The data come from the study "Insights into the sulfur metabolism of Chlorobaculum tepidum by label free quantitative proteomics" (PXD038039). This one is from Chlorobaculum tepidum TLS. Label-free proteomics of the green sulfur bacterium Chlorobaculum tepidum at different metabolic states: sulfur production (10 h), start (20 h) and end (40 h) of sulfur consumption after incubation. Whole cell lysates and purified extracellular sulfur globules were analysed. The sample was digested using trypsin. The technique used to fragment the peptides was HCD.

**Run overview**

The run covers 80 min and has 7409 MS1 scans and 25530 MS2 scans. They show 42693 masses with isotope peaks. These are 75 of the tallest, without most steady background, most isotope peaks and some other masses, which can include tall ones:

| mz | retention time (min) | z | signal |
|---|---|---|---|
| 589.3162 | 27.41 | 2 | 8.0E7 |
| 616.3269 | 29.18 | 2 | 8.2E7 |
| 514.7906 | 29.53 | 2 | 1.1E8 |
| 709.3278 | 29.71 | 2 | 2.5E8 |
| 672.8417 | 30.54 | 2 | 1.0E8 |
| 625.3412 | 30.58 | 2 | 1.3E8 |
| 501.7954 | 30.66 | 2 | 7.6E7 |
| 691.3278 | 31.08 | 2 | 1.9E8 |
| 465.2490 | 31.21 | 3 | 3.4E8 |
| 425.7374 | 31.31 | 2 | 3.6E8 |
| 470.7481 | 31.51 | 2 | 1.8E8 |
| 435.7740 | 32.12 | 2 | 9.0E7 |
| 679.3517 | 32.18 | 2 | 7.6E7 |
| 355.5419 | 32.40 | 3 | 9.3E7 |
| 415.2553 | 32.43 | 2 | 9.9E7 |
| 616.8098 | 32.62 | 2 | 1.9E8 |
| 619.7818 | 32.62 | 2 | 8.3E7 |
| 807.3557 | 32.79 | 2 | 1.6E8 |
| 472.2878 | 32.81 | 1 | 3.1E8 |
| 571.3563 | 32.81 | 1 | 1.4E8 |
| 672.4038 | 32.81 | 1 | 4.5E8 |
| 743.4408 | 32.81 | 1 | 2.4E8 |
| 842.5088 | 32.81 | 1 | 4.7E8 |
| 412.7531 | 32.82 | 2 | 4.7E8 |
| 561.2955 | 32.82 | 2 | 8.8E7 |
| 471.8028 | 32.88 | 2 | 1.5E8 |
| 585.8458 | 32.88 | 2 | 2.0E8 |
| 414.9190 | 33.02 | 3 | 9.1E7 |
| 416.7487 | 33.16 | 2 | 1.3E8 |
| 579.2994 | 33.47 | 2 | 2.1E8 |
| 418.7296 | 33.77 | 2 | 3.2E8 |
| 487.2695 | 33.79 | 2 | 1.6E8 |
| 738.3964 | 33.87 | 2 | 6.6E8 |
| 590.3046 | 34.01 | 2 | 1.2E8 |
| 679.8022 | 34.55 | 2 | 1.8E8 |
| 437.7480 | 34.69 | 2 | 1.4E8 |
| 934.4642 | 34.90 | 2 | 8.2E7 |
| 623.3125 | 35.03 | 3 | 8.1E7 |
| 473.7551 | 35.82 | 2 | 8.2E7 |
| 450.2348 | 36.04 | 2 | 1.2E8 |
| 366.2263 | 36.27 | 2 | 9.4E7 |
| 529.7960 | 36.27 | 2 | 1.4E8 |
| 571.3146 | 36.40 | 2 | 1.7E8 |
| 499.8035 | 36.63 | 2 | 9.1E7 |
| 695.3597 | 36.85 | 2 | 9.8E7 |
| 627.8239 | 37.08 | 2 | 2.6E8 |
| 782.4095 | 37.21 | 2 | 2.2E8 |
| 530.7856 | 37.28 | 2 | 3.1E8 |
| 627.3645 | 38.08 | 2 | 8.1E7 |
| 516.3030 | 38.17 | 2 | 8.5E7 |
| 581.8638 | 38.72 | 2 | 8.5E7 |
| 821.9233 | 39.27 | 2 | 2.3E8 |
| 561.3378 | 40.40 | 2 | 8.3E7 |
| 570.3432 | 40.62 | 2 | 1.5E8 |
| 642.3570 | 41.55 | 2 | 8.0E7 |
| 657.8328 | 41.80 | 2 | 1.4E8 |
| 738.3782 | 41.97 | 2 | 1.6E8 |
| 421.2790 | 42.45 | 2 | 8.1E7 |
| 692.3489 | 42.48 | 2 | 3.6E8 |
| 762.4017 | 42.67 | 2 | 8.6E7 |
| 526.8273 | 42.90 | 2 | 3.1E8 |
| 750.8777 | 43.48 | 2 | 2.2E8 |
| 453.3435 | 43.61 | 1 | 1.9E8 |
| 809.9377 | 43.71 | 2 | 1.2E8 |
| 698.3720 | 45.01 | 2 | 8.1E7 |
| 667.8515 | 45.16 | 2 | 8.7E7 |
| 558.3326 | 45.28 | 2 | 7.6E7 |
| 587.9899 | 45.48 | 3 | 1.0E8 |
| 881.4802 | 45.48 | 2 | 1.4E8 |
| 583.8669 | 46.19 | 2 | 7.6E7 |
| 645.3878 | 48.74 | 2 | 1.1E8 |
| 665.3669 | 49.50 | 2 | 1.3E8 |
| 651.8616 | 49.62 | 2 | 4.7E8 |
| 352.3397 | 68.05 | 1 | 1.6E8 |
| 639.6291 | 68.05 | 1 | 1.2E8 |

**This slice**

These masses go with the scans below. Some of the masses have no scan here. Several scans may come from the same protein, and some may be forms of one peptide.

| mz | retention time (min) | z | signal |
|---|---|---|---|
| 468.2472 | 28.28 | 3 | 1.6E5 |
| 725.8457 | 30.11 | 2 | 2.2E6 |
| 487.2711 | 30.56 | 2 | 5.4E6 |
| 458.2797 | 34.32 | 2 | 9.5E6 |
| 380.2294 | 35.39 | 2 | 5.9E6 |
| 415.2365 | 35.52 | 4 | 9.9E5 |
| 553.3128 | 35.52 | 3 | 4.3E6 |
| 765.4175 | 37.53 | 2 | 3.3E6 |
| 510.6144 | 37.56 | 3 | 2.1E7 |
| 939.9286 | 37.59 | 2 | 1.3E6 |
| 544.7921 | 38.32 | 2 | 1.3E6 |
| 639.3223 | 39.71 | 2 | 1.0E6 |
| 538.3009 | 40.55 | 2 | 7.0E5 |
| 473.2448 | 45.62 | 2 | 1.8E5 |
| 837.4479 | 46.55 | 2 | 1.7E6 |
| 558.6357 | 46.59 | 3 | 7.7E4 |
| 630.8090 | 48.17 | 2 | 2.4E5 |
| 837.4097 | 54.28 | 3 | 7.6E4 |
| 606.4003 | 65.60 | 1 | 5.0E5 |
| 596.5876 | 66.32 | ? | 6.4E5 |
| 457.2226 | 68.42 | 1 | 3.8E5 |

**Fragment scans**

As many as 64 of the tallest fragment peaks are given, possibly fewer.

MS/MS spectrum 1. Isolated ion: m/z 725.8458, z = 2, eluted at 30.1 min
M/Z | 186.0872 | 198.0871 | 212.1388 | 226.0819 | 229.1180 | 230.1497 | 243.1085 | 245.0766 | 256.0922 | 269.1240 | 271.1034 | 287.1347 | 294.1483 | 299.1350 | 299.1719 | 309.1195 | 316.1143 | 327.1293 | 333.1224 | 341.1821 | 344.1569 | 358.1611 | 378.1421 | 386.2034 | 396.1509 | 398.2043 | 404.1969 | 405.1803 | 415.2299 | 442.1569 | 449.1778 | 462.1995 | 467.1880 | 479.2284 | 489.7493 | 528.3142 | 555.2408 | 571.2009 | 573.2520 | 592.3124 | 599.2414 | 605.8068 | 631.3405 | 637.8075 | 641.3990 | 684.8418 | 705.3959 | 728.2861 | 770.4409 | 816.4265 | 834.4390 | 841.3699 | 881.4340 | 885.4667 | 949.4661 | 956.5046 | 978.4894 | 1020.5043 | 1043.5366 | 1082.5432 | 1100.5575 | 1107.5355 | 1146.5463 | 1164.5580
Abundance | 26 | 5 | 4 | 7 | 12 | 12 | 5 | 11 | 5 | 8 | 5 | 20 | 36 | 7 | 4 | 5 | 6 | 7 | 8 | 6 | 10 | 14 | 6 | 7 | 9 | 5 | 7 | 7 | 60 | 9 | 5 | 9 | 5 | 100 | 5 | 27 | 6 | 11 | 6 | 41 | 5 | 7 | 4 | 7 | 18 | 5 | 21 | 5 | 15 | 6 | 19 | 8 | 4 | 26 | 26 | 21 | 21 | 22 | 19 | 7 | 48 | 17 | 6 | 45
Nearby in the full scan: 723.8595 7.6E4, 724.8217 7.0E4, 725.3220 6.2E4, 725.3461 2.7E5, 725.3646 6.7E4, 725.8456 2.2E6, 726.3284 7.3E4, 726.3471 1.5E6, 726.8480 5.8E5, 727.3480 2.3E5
Hits:
1. TGQGSADELIGQM[Oxidation]K, probability 99%
Assigned peaks: 294.1483 -> y2; 479.2284 -> y4; 592.3124 -> y5; 705.3959 -> y6; 834.4390 -> y7; 949.4661 -> y8; 1020.5043 -> y9; 1107.5355 -> y10; 1164.5580 -> y11; 287.1347 -> b3; 344.1569 -> b4; 230.1497 -> y2-CH4SO; 404.1969 -> y3-H2O; 405.1803 -> y3-NH3; 415.2299 -> y4-CH4SO; 462.1995 -> y4-NH3; 528.3142 -> y5-CH4SO; 641.3990 -> y6-CH4SO; 770.4409 -> y7-CH4SO; 816.4265 -> y7-H2O; 885.4667 -> y8-CH4SO; 956.5046 -> y9-CH4SO; 1043.5366 -> y10-CH4SO; 1100.5575 -> y11-CH4SO; 1146.5463 -> y11-H2O; 637.8075 -> y12-H2O^2+; 269.1240 -> b3-H2O; 327.1293 -> b4-NH3; 599.2414 -> b7-H2O; 728.2861 -> b8-H2O; 841.3699 -> b9-H2O; 186.0872 -> int(GQ); 243.1085 -> int(GQG); 245.0766 -> int(DE); 299.1719 -> int(IGQ); 316.1143 -> int(ADE); 333.1224 -> int(GQM[Oxidation]); 358.1611 -> int(DEL)

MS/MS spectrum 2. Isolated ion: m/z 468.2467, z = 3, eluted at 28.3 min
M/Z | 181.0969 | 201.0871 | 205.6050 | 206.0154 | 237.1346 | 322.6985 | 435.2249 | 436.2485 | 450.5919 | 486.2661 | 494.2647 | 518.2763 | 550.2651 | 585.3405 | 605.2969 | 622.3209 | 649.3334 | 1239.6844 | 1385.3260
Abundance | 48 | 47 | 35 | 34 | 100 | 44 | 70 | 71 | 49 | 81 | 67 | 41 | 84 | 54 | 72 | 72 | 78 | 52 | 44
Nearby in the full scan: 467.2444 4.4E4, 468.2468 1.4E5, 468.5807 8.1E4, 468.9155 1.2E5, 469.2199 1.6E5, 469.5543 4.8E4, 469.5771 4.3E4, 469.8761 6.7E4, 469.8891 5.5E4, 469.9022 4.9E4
Hits:
1. VHQFNKVEM[Oxidation]VR, probability 85%
2. something unlisted, probability 15%
Assigned peaks: 550.2651 -> y4; 649.3334 -> y5; 435.2249 -> y10^3+; 237.1346 -> b2; 486.2661 -> y4-CH4SO

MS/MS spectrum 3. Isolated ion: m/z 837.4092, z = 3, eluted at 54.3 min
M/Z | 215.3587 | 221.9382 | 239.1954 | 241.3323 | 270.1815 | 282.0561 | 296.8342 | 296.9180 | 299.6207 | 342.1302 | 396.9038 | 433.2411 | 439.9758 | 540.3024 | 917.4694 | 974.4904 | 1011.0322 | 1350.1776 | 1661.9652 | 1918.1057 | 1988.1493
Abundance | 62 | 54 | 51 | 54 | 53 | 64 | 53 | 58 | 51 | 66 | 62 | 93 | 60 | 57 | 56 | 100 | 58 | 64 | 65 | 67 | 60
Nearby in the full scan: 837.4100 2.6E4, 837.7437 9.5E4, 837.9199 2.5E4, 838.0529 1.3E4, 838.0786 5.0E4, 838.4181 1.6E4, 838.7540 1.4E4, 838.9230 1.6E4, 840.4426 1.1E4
Hits: no reliable match

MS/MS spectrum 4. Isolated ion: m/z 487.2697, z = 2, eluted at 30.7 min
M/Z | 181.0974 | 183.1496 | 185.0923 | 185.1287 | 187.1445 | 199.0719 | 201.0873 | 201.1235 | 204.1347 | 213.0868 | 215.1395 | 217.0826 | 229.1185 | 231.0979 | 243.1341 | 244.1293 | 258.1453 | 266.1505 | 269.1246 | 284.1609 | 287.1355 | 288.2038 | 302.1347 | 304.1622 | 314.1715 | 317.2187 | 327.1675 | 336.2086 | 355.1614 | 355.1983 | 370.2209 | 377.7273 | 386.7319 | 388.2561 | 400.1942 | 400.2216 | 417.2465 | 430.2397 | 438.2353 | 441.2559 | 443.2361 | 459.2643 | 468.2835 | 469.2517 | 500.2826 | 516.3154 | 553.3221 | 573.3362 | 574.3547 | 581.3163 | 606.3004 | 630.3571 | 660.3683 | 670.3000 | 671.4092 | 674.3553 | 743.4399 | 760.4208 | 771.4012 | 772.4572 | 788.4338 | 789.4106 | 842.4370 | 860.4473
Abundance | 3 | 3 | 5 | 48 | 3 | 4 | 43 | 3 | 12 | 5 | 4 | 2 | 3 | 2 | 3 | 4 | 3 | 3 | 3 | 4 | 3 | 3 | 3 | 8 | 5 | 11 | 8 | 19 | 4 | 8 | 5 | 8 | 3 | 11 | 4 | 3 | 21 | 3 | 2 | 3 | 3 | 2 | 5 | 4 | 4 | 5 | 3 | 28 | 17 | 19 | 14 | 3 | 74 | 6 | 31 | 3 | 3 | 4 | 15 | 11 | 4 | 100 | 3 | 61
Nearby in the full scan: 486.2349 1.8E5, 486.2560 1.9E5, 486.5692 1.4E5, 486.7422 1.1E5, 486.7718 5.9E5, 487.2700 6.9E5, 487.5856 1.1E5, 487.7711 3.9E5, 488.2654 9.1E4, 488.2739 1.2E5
Hits:
1. LAESGVLER, probability 99%
Assigned peaks: 304.1622 -> y2; 417.2465 -> y3; 516.3154 -> y4; 573.3362 -> y5; 660.3683 -> y6; 789.4106 -> y7; 860.4473 -> y8; 185.1287 -> b2; 314.1715 -> b3; 287.1355 -> y2-NH3; 400.2216 -> y3-NH3; 771.4012 -> y7-H2O; 842.4370 -> y8-H2O; 199.0719 -> int(ES-H2O); 201.0873 -> int(AE); 215.1395 -> int(LE-CO); 217.0826 -> int(ES); 243.1341 -> int(LE); 244.1293 -> int(SGV)

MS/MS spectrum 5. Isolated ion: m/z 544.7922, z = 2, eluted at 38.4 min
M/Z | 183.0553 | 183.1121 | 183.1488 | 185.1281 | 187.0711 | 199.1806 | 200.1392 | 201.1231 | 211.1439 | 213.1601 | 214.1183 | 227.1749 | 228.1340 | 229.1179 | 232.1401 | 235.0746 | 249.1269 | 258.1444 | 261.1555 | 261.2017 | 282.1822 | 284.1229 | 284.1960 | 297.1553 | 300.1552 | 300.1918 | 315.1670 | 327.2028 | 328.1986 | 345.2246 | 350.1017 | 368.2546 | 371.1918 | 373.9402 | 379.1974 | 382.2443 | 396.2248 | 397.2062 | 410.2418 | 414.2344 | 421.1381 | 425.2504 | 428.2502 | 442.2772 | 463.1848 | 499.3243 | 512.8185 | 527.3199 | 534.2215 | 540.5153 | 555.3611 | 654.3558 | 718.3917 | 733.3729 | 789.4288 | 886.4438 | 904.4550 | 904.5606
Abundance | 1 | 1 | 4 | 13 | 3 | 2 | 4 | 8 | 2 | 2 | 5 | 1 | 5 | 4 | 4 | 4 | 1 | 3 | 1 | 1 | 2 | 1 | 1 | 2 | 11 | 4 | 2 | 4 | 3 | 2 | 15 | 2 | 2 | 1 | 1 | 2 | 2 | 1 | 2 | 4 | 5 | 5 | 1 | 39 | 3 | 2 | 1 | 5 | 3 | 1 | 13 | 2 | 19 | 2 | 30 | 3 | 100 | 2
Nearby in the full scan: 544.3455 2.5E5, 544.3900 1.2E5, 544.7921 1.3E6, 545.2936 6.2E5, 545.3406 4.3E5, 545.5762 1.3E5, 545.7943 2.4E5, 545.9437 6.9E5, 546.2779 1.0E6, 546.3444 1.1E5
Hits:
1. AIDAM[Dioxidation]IPIGR, probability 90%
Assigned peaks: 232.1401 -> y2; 345.2246 -> y3; 442.2772 -> y4; 555.3611 -> y5; 718.3917 -> y6; 789.4288 -> y7; 904.4550 -> y8; 185.1281 -> b2; 300.1552 -> b3; 371.1918 -> b4; 534.2215 -> b5; 328.1986 -> y3-NH3; 425.2504 -> y4-NH3; 886.4438 -> y8-H2O; 183.1488 -> int(IP-CO); 187.0711 -> int(DA); 201.1231 -> int(ID-CO); 211.1439 -> int(IP); 229.1179 -> int(ID); 235.0746 -> int(AM[Dioxidation]); 350.1017 -> int(DAM[Dioxidation]); 463.1848 -> int(IDAM[Dioxidation])

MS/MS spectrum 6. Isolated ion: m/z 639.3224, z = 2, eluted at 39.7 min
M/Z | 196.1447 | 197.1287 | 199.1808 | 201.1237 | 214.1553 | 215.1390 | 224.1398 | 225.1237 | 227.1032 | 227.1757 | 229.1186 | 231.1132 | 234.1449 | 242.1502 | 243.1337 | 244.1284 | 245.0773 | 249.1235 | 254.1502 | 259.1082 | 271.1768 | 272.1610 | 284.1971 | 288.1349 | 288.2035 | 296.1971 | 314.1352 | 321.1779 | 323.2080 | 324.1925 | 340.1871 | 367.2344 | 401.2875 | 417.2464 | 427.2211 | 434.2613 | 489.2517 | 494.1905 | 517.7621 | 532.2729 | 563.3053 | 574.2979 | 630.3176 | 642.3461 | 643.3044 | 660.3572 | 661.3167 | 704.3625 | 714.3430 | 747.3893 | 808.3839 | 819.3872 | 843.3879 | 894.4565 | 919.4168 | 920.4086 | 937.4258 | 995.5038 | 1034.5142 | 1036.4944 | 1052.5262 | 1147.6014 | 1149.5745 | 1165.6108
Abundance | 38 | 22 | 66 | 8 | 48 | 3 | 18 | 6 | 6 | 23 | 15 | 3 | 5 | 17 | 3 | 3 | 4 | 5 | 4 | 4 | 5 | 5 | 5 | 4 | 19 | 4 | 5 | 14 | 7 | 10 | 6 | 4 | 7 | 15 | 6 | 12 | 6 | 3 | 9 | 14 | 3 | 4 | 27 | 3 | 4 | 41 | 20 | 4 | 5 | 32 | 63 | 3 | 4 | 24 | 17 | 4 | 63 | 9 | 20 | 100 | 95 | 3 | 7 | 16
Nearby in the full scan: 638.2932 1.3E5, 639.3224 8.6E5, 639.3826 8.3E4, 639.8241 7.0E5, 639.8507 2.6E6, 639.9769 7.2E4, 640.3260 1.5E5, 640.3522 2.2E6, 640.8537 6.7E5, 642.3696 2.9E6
Hits:
1. QIVEFEDELR, probability 99%
Assigned peaks: 288.2035 -> y2; 417.2464 -> y3; 532.2729 -> y4; 661.3167 -> y5; 808.3839 -> y6; 937.4258 -> y7; 1036.4944 -> y8; 1149.5745 -> y9; 242.1502 -> b2; 271.1768 -> y2-NH3; 643.3044 -> y5-H2O; 919.4168 -> y7-H2O; 920.4086 -> y7-NH3; 224.1398 -> b2-H2O; 225.1237 -> b2-NH3; 323.2080 -> b3-H2O; 324.1925 -> b3-NH3; 843.3879 -> b7-H2O; 214.1553 -> a2; 630.3176 -> p-H2O^2+; 201.1237 -> int(VE-CO); 215.1390 -> int(EL-CO); 229.1186 -> int(VE); 243.1337 -> int(EL); 245.0773 -> int(ED)
Probable co-eluting peptide: ILGTFSPELSSK (2+), giving 227.1757 -> b2; 234.1449 -> y2; 284.1971 -> b3; 321.1779 -> y3; 434.2613 -> y4; 563.3053 -> y5; 660.3572 -> y6; 747.3893 -> y7; 894.4565 -> y8; 995.5038 -> y9; 1052.5262 -> y10; 1165.6108 -> y11

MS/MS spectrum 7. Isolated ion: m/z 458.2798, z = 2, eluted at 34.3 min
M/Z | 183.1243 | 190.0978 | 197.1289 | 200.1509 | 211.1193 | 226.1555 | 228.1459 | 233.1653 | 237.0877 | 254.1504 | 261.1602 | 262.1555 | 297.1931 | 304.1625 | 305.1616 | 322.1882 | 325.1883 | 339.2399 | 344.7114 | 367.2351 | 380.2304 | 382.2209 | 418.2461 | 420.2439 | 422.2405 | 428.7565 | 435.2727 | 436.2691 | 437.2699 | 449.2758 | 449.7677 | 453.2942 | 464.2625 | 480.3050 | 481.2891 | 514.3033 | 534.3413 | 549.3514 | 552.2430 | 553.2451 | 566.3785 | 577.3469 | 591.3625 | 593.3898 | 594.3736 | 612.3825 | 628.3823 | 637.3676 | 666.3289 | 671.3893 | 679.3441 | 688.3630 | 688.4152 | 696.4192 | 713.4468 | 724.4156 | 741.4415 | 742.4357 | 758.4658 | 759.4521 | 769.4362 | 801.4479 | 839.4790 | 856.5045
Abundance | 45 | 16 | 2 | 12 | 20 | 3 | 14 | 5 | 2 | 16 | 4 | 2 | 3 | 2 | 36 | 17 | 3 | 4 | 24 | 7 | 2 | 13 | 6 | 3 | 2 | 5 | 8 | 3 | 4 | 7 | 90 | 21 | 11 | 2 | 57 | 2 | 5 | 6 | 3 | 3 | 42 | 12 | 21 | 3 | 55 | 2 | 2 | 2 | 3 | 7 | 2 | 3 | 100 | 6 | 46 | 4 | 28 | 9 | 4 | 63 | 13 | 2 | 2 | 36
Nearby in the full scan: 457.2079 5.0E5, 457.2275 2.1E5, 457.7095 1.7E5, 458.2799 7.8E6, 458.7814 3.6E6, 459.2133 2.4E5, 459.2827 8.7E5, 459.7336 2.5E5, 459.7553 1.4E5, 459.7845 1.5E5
Hits:
1. RAPGVIFR, probability 99%
Assigned peaks: 322.1882 -> y2; 435.2727 -> y3; 534.3413 -> y4; 591.3625 -> y5; 688.4152 -> y6; 344.7114 -> y6^2+; 759.4521 -> y7; 380.2304 -> y7^2+; 228.1459 -> b2; 382.2209 -> b4; 481.2891 -> b5; 594.3736 -> b6; 741.4415 -> b7; 305.1616 -> y2-NH3; 418.2461 -> y3-NH3; 671.3893 -> y6-NH3; 211.1193 -> b2-NH3; 464.2625 -> b5-NH3; 577.3469 -> b6-NH3; 724.4156 -> b7-NH3; 200.1509 -> a2; 453.2942 -> a5; 566.3785 -> a6; 713.4468 -> a7; 449.2758 -> p-H2O^2+; 449.7677 -> p-NH3^2+; 233.1653 -> int(IF-CO); 254.1504 -> int(PGV); 261.1602 -> int(IF); 325.1883 -> int(APGV); 367.2351 -> int(PGVI); 514.3033 -> int(PGVIF)

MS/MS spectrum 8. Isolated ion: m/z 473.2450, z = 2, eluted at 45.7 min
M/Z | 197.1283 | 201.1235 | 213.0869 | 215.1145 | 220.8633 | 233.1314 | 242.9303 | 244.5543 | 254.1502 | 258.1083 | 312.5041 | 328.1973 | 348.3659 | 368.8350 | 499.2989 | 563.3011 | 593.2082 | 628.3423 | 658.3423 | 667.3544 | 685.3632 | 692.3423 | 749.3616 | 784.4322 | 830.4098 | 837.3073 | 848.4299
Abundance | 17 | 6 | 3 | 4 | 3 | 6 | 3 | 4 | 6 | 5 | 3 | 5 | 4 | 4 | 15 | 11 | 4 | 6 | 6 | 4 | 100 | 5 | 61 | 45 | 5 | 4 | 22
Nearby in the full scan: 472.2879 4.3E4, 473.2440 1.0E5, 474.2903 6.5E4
Hits:
1. PVGEAM[Oxidation]LGR, probability 99%
Assigned peaks: 563.3011 -> y5; 692.3423 -> y6; 749.3616 -> y7; 848.4299 -> y8; 197.1283 -> b2; 254.1502 -> b3; 215.1145 -> y2-NH3; 328.1973 -> y3-NH3; 499.2989 -> y5-CH4SO; 628.3423 -> y6-CH4SO; 685.3632 -> y7-CH4SO; 784.4322 -> y8-CH4SO; 258.1083 -> int(GEA)

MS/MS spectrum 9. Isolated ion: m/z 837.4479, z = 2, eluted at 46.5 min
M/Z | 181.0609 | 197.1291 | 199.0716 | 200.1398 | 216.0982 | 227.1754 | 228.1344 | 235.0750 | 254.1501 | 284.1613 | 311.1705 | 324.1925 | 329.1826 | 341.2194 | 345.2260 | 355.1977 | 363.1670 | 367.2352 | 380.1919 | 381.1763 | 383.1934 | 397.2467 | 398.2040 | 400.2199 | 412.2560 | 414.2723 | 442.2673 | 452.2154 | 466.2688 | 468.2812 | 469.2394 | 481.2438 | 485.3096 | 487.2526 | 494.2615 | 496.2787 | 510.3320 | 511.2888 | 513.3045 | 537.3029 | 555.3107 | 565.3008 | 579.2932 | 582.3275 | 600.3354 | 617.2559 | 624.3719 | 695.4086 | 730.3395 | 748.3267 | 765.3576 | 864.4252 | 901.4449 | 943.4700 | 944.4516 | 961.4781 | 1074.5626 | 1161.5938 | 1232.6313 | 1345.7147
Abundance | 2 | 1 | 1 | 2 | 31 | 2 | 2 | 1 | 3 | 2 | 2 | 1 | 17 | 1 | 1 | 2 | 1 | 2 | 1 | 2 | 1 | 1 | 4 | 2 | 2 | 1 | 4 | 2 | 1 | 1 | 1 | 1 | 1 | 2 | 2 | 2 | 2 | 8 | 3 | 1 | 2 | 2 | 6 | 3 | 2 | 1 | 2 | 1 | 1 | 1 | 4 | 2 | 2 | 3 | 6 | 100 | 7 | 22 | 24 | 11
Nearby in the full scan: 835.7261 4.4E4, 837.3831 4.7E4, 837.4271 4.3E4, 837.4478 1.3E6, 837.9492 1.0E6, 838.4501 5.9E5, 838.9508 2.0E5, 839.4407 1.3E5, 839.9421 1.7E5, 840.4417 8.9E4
Hits:
1. TNILASIPVGEAM[Dioxidation]LGR, probability 90%
Assigned peaks: 345.2260 -> y3; 579.2932 -> y5; 765.3576 -> y7; 864.4252 -> y8; 961.4781 -> y9; 481.2438 -> y9^2+; 1074.5626 -> y10; 1161.5938 -> y11; 1232.6313 -> y12; 1345.7147 -> y13; 216.0982 -> b2; 329.1826 -> b3; 442.2673 -> b4; 513.3045 -> b5; 600.3354 -> b6; 748.3267 -> y7-NH3; 943.4700 -> y9-H2O; 944.4516 -> y9-NH3; 199.0716 -> b2-NH3; 311.1705 -> b3-H2O; 496.2787 -> b5-NH3; 582.3275 -> b6-H2O; 695.4086 -> b7-H2O; 414.2723 -> a4; 485.3096 -> a5; 197.1291 -> int(PV); 200.1398 -> int(NI-CO); 227.1754 -> int(IL); 228.1344 -> int(NI); 235.0750 -> int(AM[Dioxidation]); 254.1501 -> int(PVG); 341.2194 -> int(NIL); 367.2352 -> int(IPVG); 383.1934 -> int(PVGE); 397.2467 -> int(SIPV); 412.2560 -> int(NILA)

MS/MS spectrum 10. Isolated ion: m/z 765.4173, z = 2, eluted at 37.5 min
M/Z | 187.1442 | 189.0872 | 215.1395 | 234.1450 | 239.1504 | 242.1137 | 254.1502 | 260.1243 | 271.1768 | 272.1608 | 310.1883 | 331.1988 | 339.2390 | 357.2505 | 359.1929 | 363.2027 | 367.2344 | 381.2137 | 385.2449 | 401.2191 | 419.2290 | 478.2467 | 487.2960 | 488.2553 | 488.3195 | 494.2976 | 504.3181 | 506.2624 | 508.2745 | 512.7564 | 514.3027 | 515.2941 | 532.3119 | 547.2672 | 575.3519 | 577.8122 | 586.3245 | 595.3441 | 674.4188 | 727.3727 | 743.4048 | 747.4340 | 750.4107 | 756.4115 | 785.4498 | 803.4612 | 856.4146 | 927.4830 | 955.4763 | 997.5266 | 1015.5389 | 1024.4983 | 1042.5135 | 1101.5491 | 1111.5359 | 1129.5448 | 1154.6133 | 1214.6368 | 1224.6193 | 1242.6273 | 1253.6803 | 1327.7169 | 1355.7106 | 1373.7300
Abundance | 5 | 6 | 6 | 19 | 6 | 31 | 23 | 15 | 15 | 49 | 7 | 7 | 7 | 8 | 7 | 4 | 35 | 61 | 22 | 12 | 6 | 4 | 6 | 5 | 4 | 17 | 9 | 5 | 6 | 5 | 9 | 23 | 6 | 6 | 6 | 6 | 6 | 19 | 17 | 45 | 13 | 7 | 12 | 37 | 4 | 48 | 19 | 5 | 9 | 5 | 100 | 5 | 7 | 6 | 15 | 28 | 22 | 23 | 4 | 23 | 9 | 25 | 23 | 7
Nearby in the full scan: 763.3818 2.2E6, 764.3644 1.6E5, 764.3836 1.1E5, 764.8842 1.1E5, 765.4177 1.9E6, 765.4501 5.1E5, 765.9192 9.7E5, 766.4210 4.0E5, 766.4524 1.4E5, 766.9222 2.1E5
Hits:
1. STAVRPDEVSSILR, probability 99%
Assigned peaks: 488.3195 -> y4; 575.3519 -> y5; 674.4188 -> y6; 803.4612 -> y7; 1015.5389 -> y9; 508.2745 -> y9^2+; 586.3245 -> y10^2+; 189.0872 -> b2; 260.1243 -> b3; 359.1929 -> b4; 515.2941 -> b5; 727.3727 -> b7; 856.4146 -> b8; 955.4763 -> b9; 478.2467 -> b9^2+; 1042.5135 -> b10; 1129.5448 -> b11; 1242.6273 -> b12; 1355.7106 -> b13; 271.1768 -> y2-NH3; 785.4498 -> y7-H2O; 997.5266 -> y9-H2O; 1154.6133 -> y10-NH3; 577.8122 -> y10-NH3^2+; 1253.6803 -> y11-NH3; 242.1137 -> b3-H2O; 1024.4983 -> b10-H2O; 512.7564 -> b10-H2O^2+; 1111.5359 -> b11-H2O; 1224.6193 -> b12-H2O; 331.1988 -> a4; 487.2960 -> a5; 927.4830 -> a9; 1101.5491 -> a11; 1214.6368 -> a12; 1327.7169 -> a13; 756.4115 -> p-H2O^2+; 254.1502 -> int(TAV-H2O); 272.1608 -> int(TAV)

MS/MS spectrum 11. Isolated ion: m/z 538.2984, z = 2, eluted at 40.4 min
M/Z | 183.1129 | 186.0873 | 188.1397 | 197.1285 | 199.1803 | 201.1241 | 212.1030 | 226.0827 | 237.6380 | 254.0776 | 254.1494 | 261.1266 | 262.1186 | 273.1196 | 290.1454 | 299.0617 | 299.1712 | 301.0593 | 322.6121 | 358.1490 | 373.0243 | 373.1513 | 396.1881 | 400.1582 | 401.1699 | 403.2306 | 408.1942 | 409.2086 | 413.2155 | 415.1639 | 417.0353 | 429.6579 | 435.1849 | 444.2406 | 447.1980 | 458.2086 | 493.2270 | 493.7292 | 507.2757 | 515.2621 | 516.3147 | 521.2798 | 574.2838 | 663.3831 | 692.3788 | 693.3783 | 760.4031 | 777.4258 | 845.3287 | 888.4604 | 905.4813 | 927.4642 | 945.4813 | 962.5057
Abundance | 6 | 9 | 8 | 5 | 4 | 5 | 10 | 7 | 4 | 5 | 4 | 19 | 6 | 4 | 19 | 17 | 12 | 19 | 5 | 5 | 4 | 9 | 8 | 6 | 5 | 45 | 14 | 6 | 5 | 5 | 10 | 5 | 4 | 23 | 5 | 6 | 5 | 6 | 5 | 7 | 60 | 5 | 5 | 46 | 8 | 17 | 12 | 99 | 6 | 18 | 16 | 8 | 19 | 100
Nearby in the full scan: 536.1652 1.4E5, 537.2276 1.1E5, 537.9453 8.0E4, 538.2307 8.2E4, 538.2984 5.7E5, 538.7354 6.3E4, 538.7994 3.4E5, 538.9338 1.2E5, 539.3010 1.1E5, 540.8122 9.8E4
Hits:
1. LGQNFLLDR, probability 99%
Assigned peaks: 290.1454 -> y2; 403.2306 -> y3; 516.3147 -> y4; 663.3831 -> y5; 777.4258 -> y6; 905.4813 -> y7; 962.5057 -> y8; 299.1712 -> b3; 413.2155 -> b4; 273.1196 -> y2-NH3; 760.4031 -> y6-NH3; 888.4604 -> y7-NH3; 444.2406 -> y7-H2O^2+; 945.4813 -> y8-NH3; 396.1881 -> b4-NH3; 186.0873 -> int(GQ); 262.1186 -> int(NF); 447.1980 -> int(GQNF)

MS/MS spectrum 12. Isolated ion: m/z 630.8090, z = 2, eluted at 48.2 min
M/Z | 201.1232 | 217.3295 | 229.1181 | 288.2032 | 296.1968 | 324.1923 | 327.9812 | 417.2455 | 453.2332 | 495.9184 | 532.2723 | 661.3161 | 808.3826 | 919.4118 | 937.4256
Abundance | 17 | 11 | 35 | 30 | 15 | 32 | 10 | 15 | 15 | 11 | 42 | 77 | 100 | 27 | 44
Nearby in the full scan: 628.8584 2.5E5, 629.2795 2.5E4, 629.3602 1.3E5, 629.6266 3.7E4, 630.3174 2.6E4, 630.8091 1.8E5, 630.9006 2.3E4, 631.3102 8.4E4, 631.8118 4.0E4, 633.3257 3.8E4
Relative to scan 6, this peptide measures about 17.03 Da lighter. The peaks in common include that scan's y2, y3, y4, y5, y6 and y7.
Hits:
1. [Gln->pyro-Glu]-QIVEFEDELR, probability 99%
Assigned peaks: 288.2032 -> y2; 417.2455 -> y3; 532.2723 -> y4; 661.3161 -> y5; 808.3826 -> y6; 937.4256 -> y7; 324.1923 -> b3; 453.2332 -> b4; 919.4118 -> y7-H2O; 296.1968 -> a3; 201.1232 -> int(VE-CO); 229.1181 -> int(VE)

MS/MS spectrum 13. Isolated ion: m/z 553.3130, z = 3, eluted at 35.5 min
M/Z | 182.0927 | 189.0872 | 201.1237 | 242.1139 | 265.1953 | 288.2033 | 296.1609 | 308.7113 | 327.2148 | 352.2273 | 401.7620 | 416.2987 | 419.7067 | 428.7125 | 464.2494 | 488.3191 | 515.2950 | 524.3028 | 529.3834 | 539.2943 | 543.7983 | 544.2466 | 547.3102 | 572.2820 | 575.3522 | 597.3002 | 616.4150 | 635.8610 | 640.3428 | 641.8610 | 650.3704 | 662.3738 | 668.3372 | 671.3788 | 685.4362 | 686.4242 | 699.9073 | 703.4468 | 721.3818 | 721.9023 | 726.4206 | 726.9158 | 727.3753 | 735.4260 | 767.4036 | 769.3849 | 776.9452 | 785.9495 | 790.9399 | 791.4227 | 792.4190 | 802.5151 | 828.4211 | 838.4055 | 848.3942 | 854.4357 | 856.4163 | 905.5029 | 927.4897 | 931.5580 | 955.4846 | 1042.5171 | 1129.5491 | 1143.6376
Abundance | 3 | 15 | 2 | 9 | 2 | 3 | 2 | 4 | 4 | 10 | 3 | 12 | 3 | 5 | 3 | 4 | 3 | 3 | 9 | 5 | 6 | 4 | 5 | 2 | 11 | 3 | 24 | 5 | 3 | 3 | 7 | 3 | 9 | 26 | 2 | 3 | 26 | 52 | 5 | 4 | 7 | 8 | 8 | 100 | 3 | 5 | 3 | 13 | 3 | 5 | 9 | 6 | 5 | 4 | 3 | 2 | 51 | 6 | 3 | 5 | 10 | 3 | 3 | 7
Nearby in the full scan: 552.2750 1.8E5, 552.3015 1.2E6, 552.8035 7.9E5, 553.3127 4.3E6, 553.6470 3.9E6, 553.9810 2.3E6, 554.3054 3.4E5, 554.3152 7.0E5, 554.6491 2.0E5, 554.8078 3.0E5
Against scan 10, the neutral mass is about 128.10 Da heavier. Recurring here: scan 10's b2, b5, b7, b8, b9, b10 and b11. Shifted by that mass: that scan's y4 to 616.4150 (y5 here), y5 to 703.4468 (y6 here), y6 to 802.5151 (y7 here), y7 to 931.5580 (y8 here), y9 to 1143.6376 (y10 here).
Hits:
1. STAVRPDEVSSILRK, probability 99%
Assigned peaks: 416.2987 -> y3; 529.3834 -> y4; 265.1953 -> y4^2+; 616.4150 -> y5; 308.7113 -> y5^2+; 703.4468 -> y6; 352.2273 -> y6^2+; 802.5151 -> y7; 401.7620 -> y7^2+; 931.5580 -> y8; 1143.6376 -> y10; 650.3704 -> y11^2+; 699.9073 -> y12^2+; 735.4260 -> y13^2+; 785.9495 -> y14^2+; 524.3028 -> y14^3+; 189.0872 -> b2; 515.2950 -> b5; 727.3753 -> b7; 856.4163 -> b8; 428.7125 -> b8^2+; 955.4846 -> b9; 1042.5171 -> b10; 1129.5491 -> b11; 685.4362 -> y6-H2O; 686.4242 -> y6-NH3; 641.8610 -> y11-NH3^2+; 726.4206 -> y13-H2O^2+; 726.9158 -> y13-NH3^2+; 776.9452 -> y14-H2O^2+; 242.1139 -> b3-H2O; 838.4055 -> b8-H2O; 419.7067 -> b8-H2O^2+; 828.4211 -> a8; 927.4897 -> a9; 547.3102 -> p-H2O^3+; 201.1237 -> int(SI); 327.2148 -> int(AVR)

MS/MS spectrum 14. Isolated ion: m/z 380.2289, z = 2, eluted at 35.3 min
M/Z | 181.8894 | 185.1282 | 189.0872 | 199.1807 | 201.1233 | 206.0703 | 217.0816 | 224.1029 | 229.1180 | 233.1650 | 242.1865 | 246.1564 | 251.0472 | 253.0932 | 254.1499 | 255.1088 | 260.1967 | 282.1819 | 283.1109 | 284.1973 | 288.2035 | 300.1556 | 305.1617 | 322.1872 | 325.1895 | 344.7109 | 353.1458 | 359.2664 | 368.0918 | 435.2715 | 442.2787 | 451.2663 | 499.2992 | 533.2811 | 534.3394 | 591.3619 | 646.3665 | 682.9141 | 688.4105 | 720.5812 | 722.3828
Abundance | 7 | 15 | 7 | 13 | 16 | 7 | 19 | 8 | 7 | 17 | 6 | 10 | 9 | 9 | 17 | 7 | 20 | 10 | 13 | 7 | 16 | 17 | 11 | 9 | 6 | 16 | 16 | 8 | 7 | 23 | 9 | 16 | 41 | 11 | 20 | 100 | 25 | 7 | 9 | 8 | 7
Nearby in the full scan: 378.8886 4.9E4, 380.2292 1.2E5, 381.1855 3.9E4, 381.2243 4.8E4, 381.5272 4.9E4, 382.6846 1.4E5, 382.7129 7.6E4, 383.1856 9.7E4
Compared with scan 7, this peptide measures about 156.10 Da lighter. Recurring here: that scan's y2, y3, y4, y5, y6 and y6^2+. Moved by the same mass: scan 7's b5 to 325.1895 (b4 here).
Hits:
1. APGVIFR, probability 99%
Assigned peaks: 322.1872 -> y2; 435.2715 -> y3; 534.3394 -> y4; 591.3619 -> y5; 688.4105 -> y6; 344.7109 -> y6^2+; 325.1895 -> b4; 305.1617 -> y2-NH3; 254.1499 -> int(PGV)

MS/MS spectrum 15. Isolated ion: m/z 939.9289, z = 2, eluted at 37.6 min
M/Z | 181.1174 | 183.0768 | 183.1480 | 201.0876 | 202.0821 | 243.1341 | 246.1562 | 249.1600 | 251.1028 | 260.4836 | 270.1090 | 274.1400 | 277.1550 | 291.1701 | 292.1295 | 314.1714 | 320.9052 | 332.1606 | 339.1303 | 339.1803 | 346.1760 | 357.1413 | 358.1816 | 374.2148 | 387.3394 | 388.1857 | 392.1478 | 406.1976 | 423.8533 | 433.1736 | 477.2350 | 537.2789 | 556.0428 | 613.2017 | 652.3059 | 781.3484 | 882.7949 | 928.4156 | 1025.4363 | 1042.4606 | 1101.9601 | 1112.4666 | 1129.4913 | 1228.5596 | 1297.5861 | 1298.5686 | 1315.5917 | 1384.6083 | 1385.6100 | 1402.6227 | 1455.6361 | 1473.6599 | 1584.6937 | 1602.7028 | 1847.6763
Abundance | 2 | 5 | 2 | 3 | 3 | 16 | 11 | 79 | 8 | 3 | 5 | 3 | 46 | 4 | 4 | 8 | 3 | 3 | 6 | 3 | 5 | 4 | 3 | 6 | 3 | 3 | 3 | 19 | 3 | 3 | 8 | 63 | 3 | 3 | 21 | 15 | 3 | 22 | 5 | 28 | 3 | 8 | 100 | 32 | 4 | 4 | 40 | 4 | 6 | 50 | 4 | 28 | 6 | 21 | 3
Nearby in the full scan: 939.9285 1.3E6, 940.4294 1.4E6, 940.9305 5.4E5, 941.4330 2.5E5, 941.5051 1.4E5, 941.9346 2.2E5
Hits:
1. YLEASSVSNFEDYQAR, probability 99%
Assigned peaks: 246.1562 -> y2; 374.2148 -> y3; 537.2789 -> y4; 652.3059 -> y5; 781.3484 -> y6; 928.4156 -> y7; 1042.4606 -> y8; 1129.4913 -> y9; 1228.5596 -> y10; 1315.5917 -> y11; 1402.6227 -> y12; 1473.6599 -> y13; 1602.7028 -> y14; 277.1550 -> b2; 406.1976 -> b3; 477.2350 -> b4; 1025.4363 -> y8-NH3; 1112.4666 -> y9-NH3; 1297.5861 -> y11-H2O; 1298.5686 -> y11-NH3; 1384.6083 -> y12-H2O; 1385.6100 -> y12-NH3; 1584.6937 -> y14-H2O; 388.1857 -> b3-H2O; 249.1600 -> a2; 183.0768 -> int(EA-H2O); 201.0876 -> int(EA); 202.0821 -> int(SN); 243.1341 -> int(LE); 274.1400 -> int(SSV); 292.1295 -> int(YQ); 314.1714 -> int(LEA); 392.1478 -> int(FED)

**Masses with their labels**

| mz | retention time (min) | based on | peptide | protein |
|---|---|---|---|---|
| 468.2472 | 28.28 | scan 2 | VHQFNKVEM[Oxidation]VR | serS |
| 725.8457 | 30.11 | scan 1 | TGQGSADELIGQM[Oxidation]K | serS |
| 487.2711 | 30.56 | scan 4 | LAESGVLER | carB1 |
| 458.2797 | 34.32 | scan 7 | RAPGVIFR | atpA |
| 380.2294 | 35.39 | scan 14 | APGVIFR | atpA |
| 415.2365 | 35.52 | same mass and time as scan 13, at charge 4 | STAVRPDEVSSILRK | atpA |
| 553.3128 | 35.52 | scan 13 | STAVRPDEVSSILRK | atpA |
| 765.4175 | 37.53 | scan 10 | STAVRPDEVSSILR | atpA |
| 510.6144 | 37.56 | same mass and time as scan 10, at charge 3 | STAVRPDEVSSILR | atpA |
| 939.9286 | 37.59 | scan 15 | YLEASSVSNFEDYQAR | serS |
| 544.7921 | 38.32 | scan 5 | AIDAM[Dioxidation]IPIGR | atpA |
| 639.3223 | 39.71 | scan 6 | QIVEFEDELR | carB1 |
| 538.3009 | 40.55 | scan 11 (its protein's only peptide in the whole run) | LGQNFLLDR | rsmA (rests on one peptide) |
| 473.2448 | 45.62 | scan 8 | PVGEAM[Oxidation]LGR | atpA |
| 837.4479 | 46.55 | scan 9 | TNILASIPVGEAM[Dioxidation]LGR | atpA |
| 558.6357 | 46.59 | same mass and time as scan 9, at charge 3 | TNILASIPVGEAM[Dioxidation]LGR | atpA |
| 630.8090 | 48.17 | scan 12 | [Gln->pyro-Glu]-QIVEFEDELR | carB1 |
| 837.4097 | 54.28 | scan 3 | not assigned | - |
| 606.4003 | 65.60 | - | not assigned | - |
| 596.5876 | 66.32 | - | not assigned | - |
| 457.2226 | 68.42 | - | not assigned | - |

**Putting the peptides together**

- Scans 1, 2 and 15: 3 peptides of Serine--tRNA ligase (serS, Q8KES6). These scans cover residues 67-80, 282-292 and 351-366 of its 427 residues.
- Scans 4, 6 and 12: 2 peptides of Carbamoyl-phosphate synthase, medium subunit (carB1, Q8KBW0). These scans cover residues 102-110 and 477-486 of its 494 residues.
- Scans 5, 7, 8, 9, 10, 13 and 14: 7 peptides of ATP synthase subunit alpha (atpA, Q8KAW8). These scans cover residues 2-16, 93-108, 134-141 and 154-163 of its 526 residues.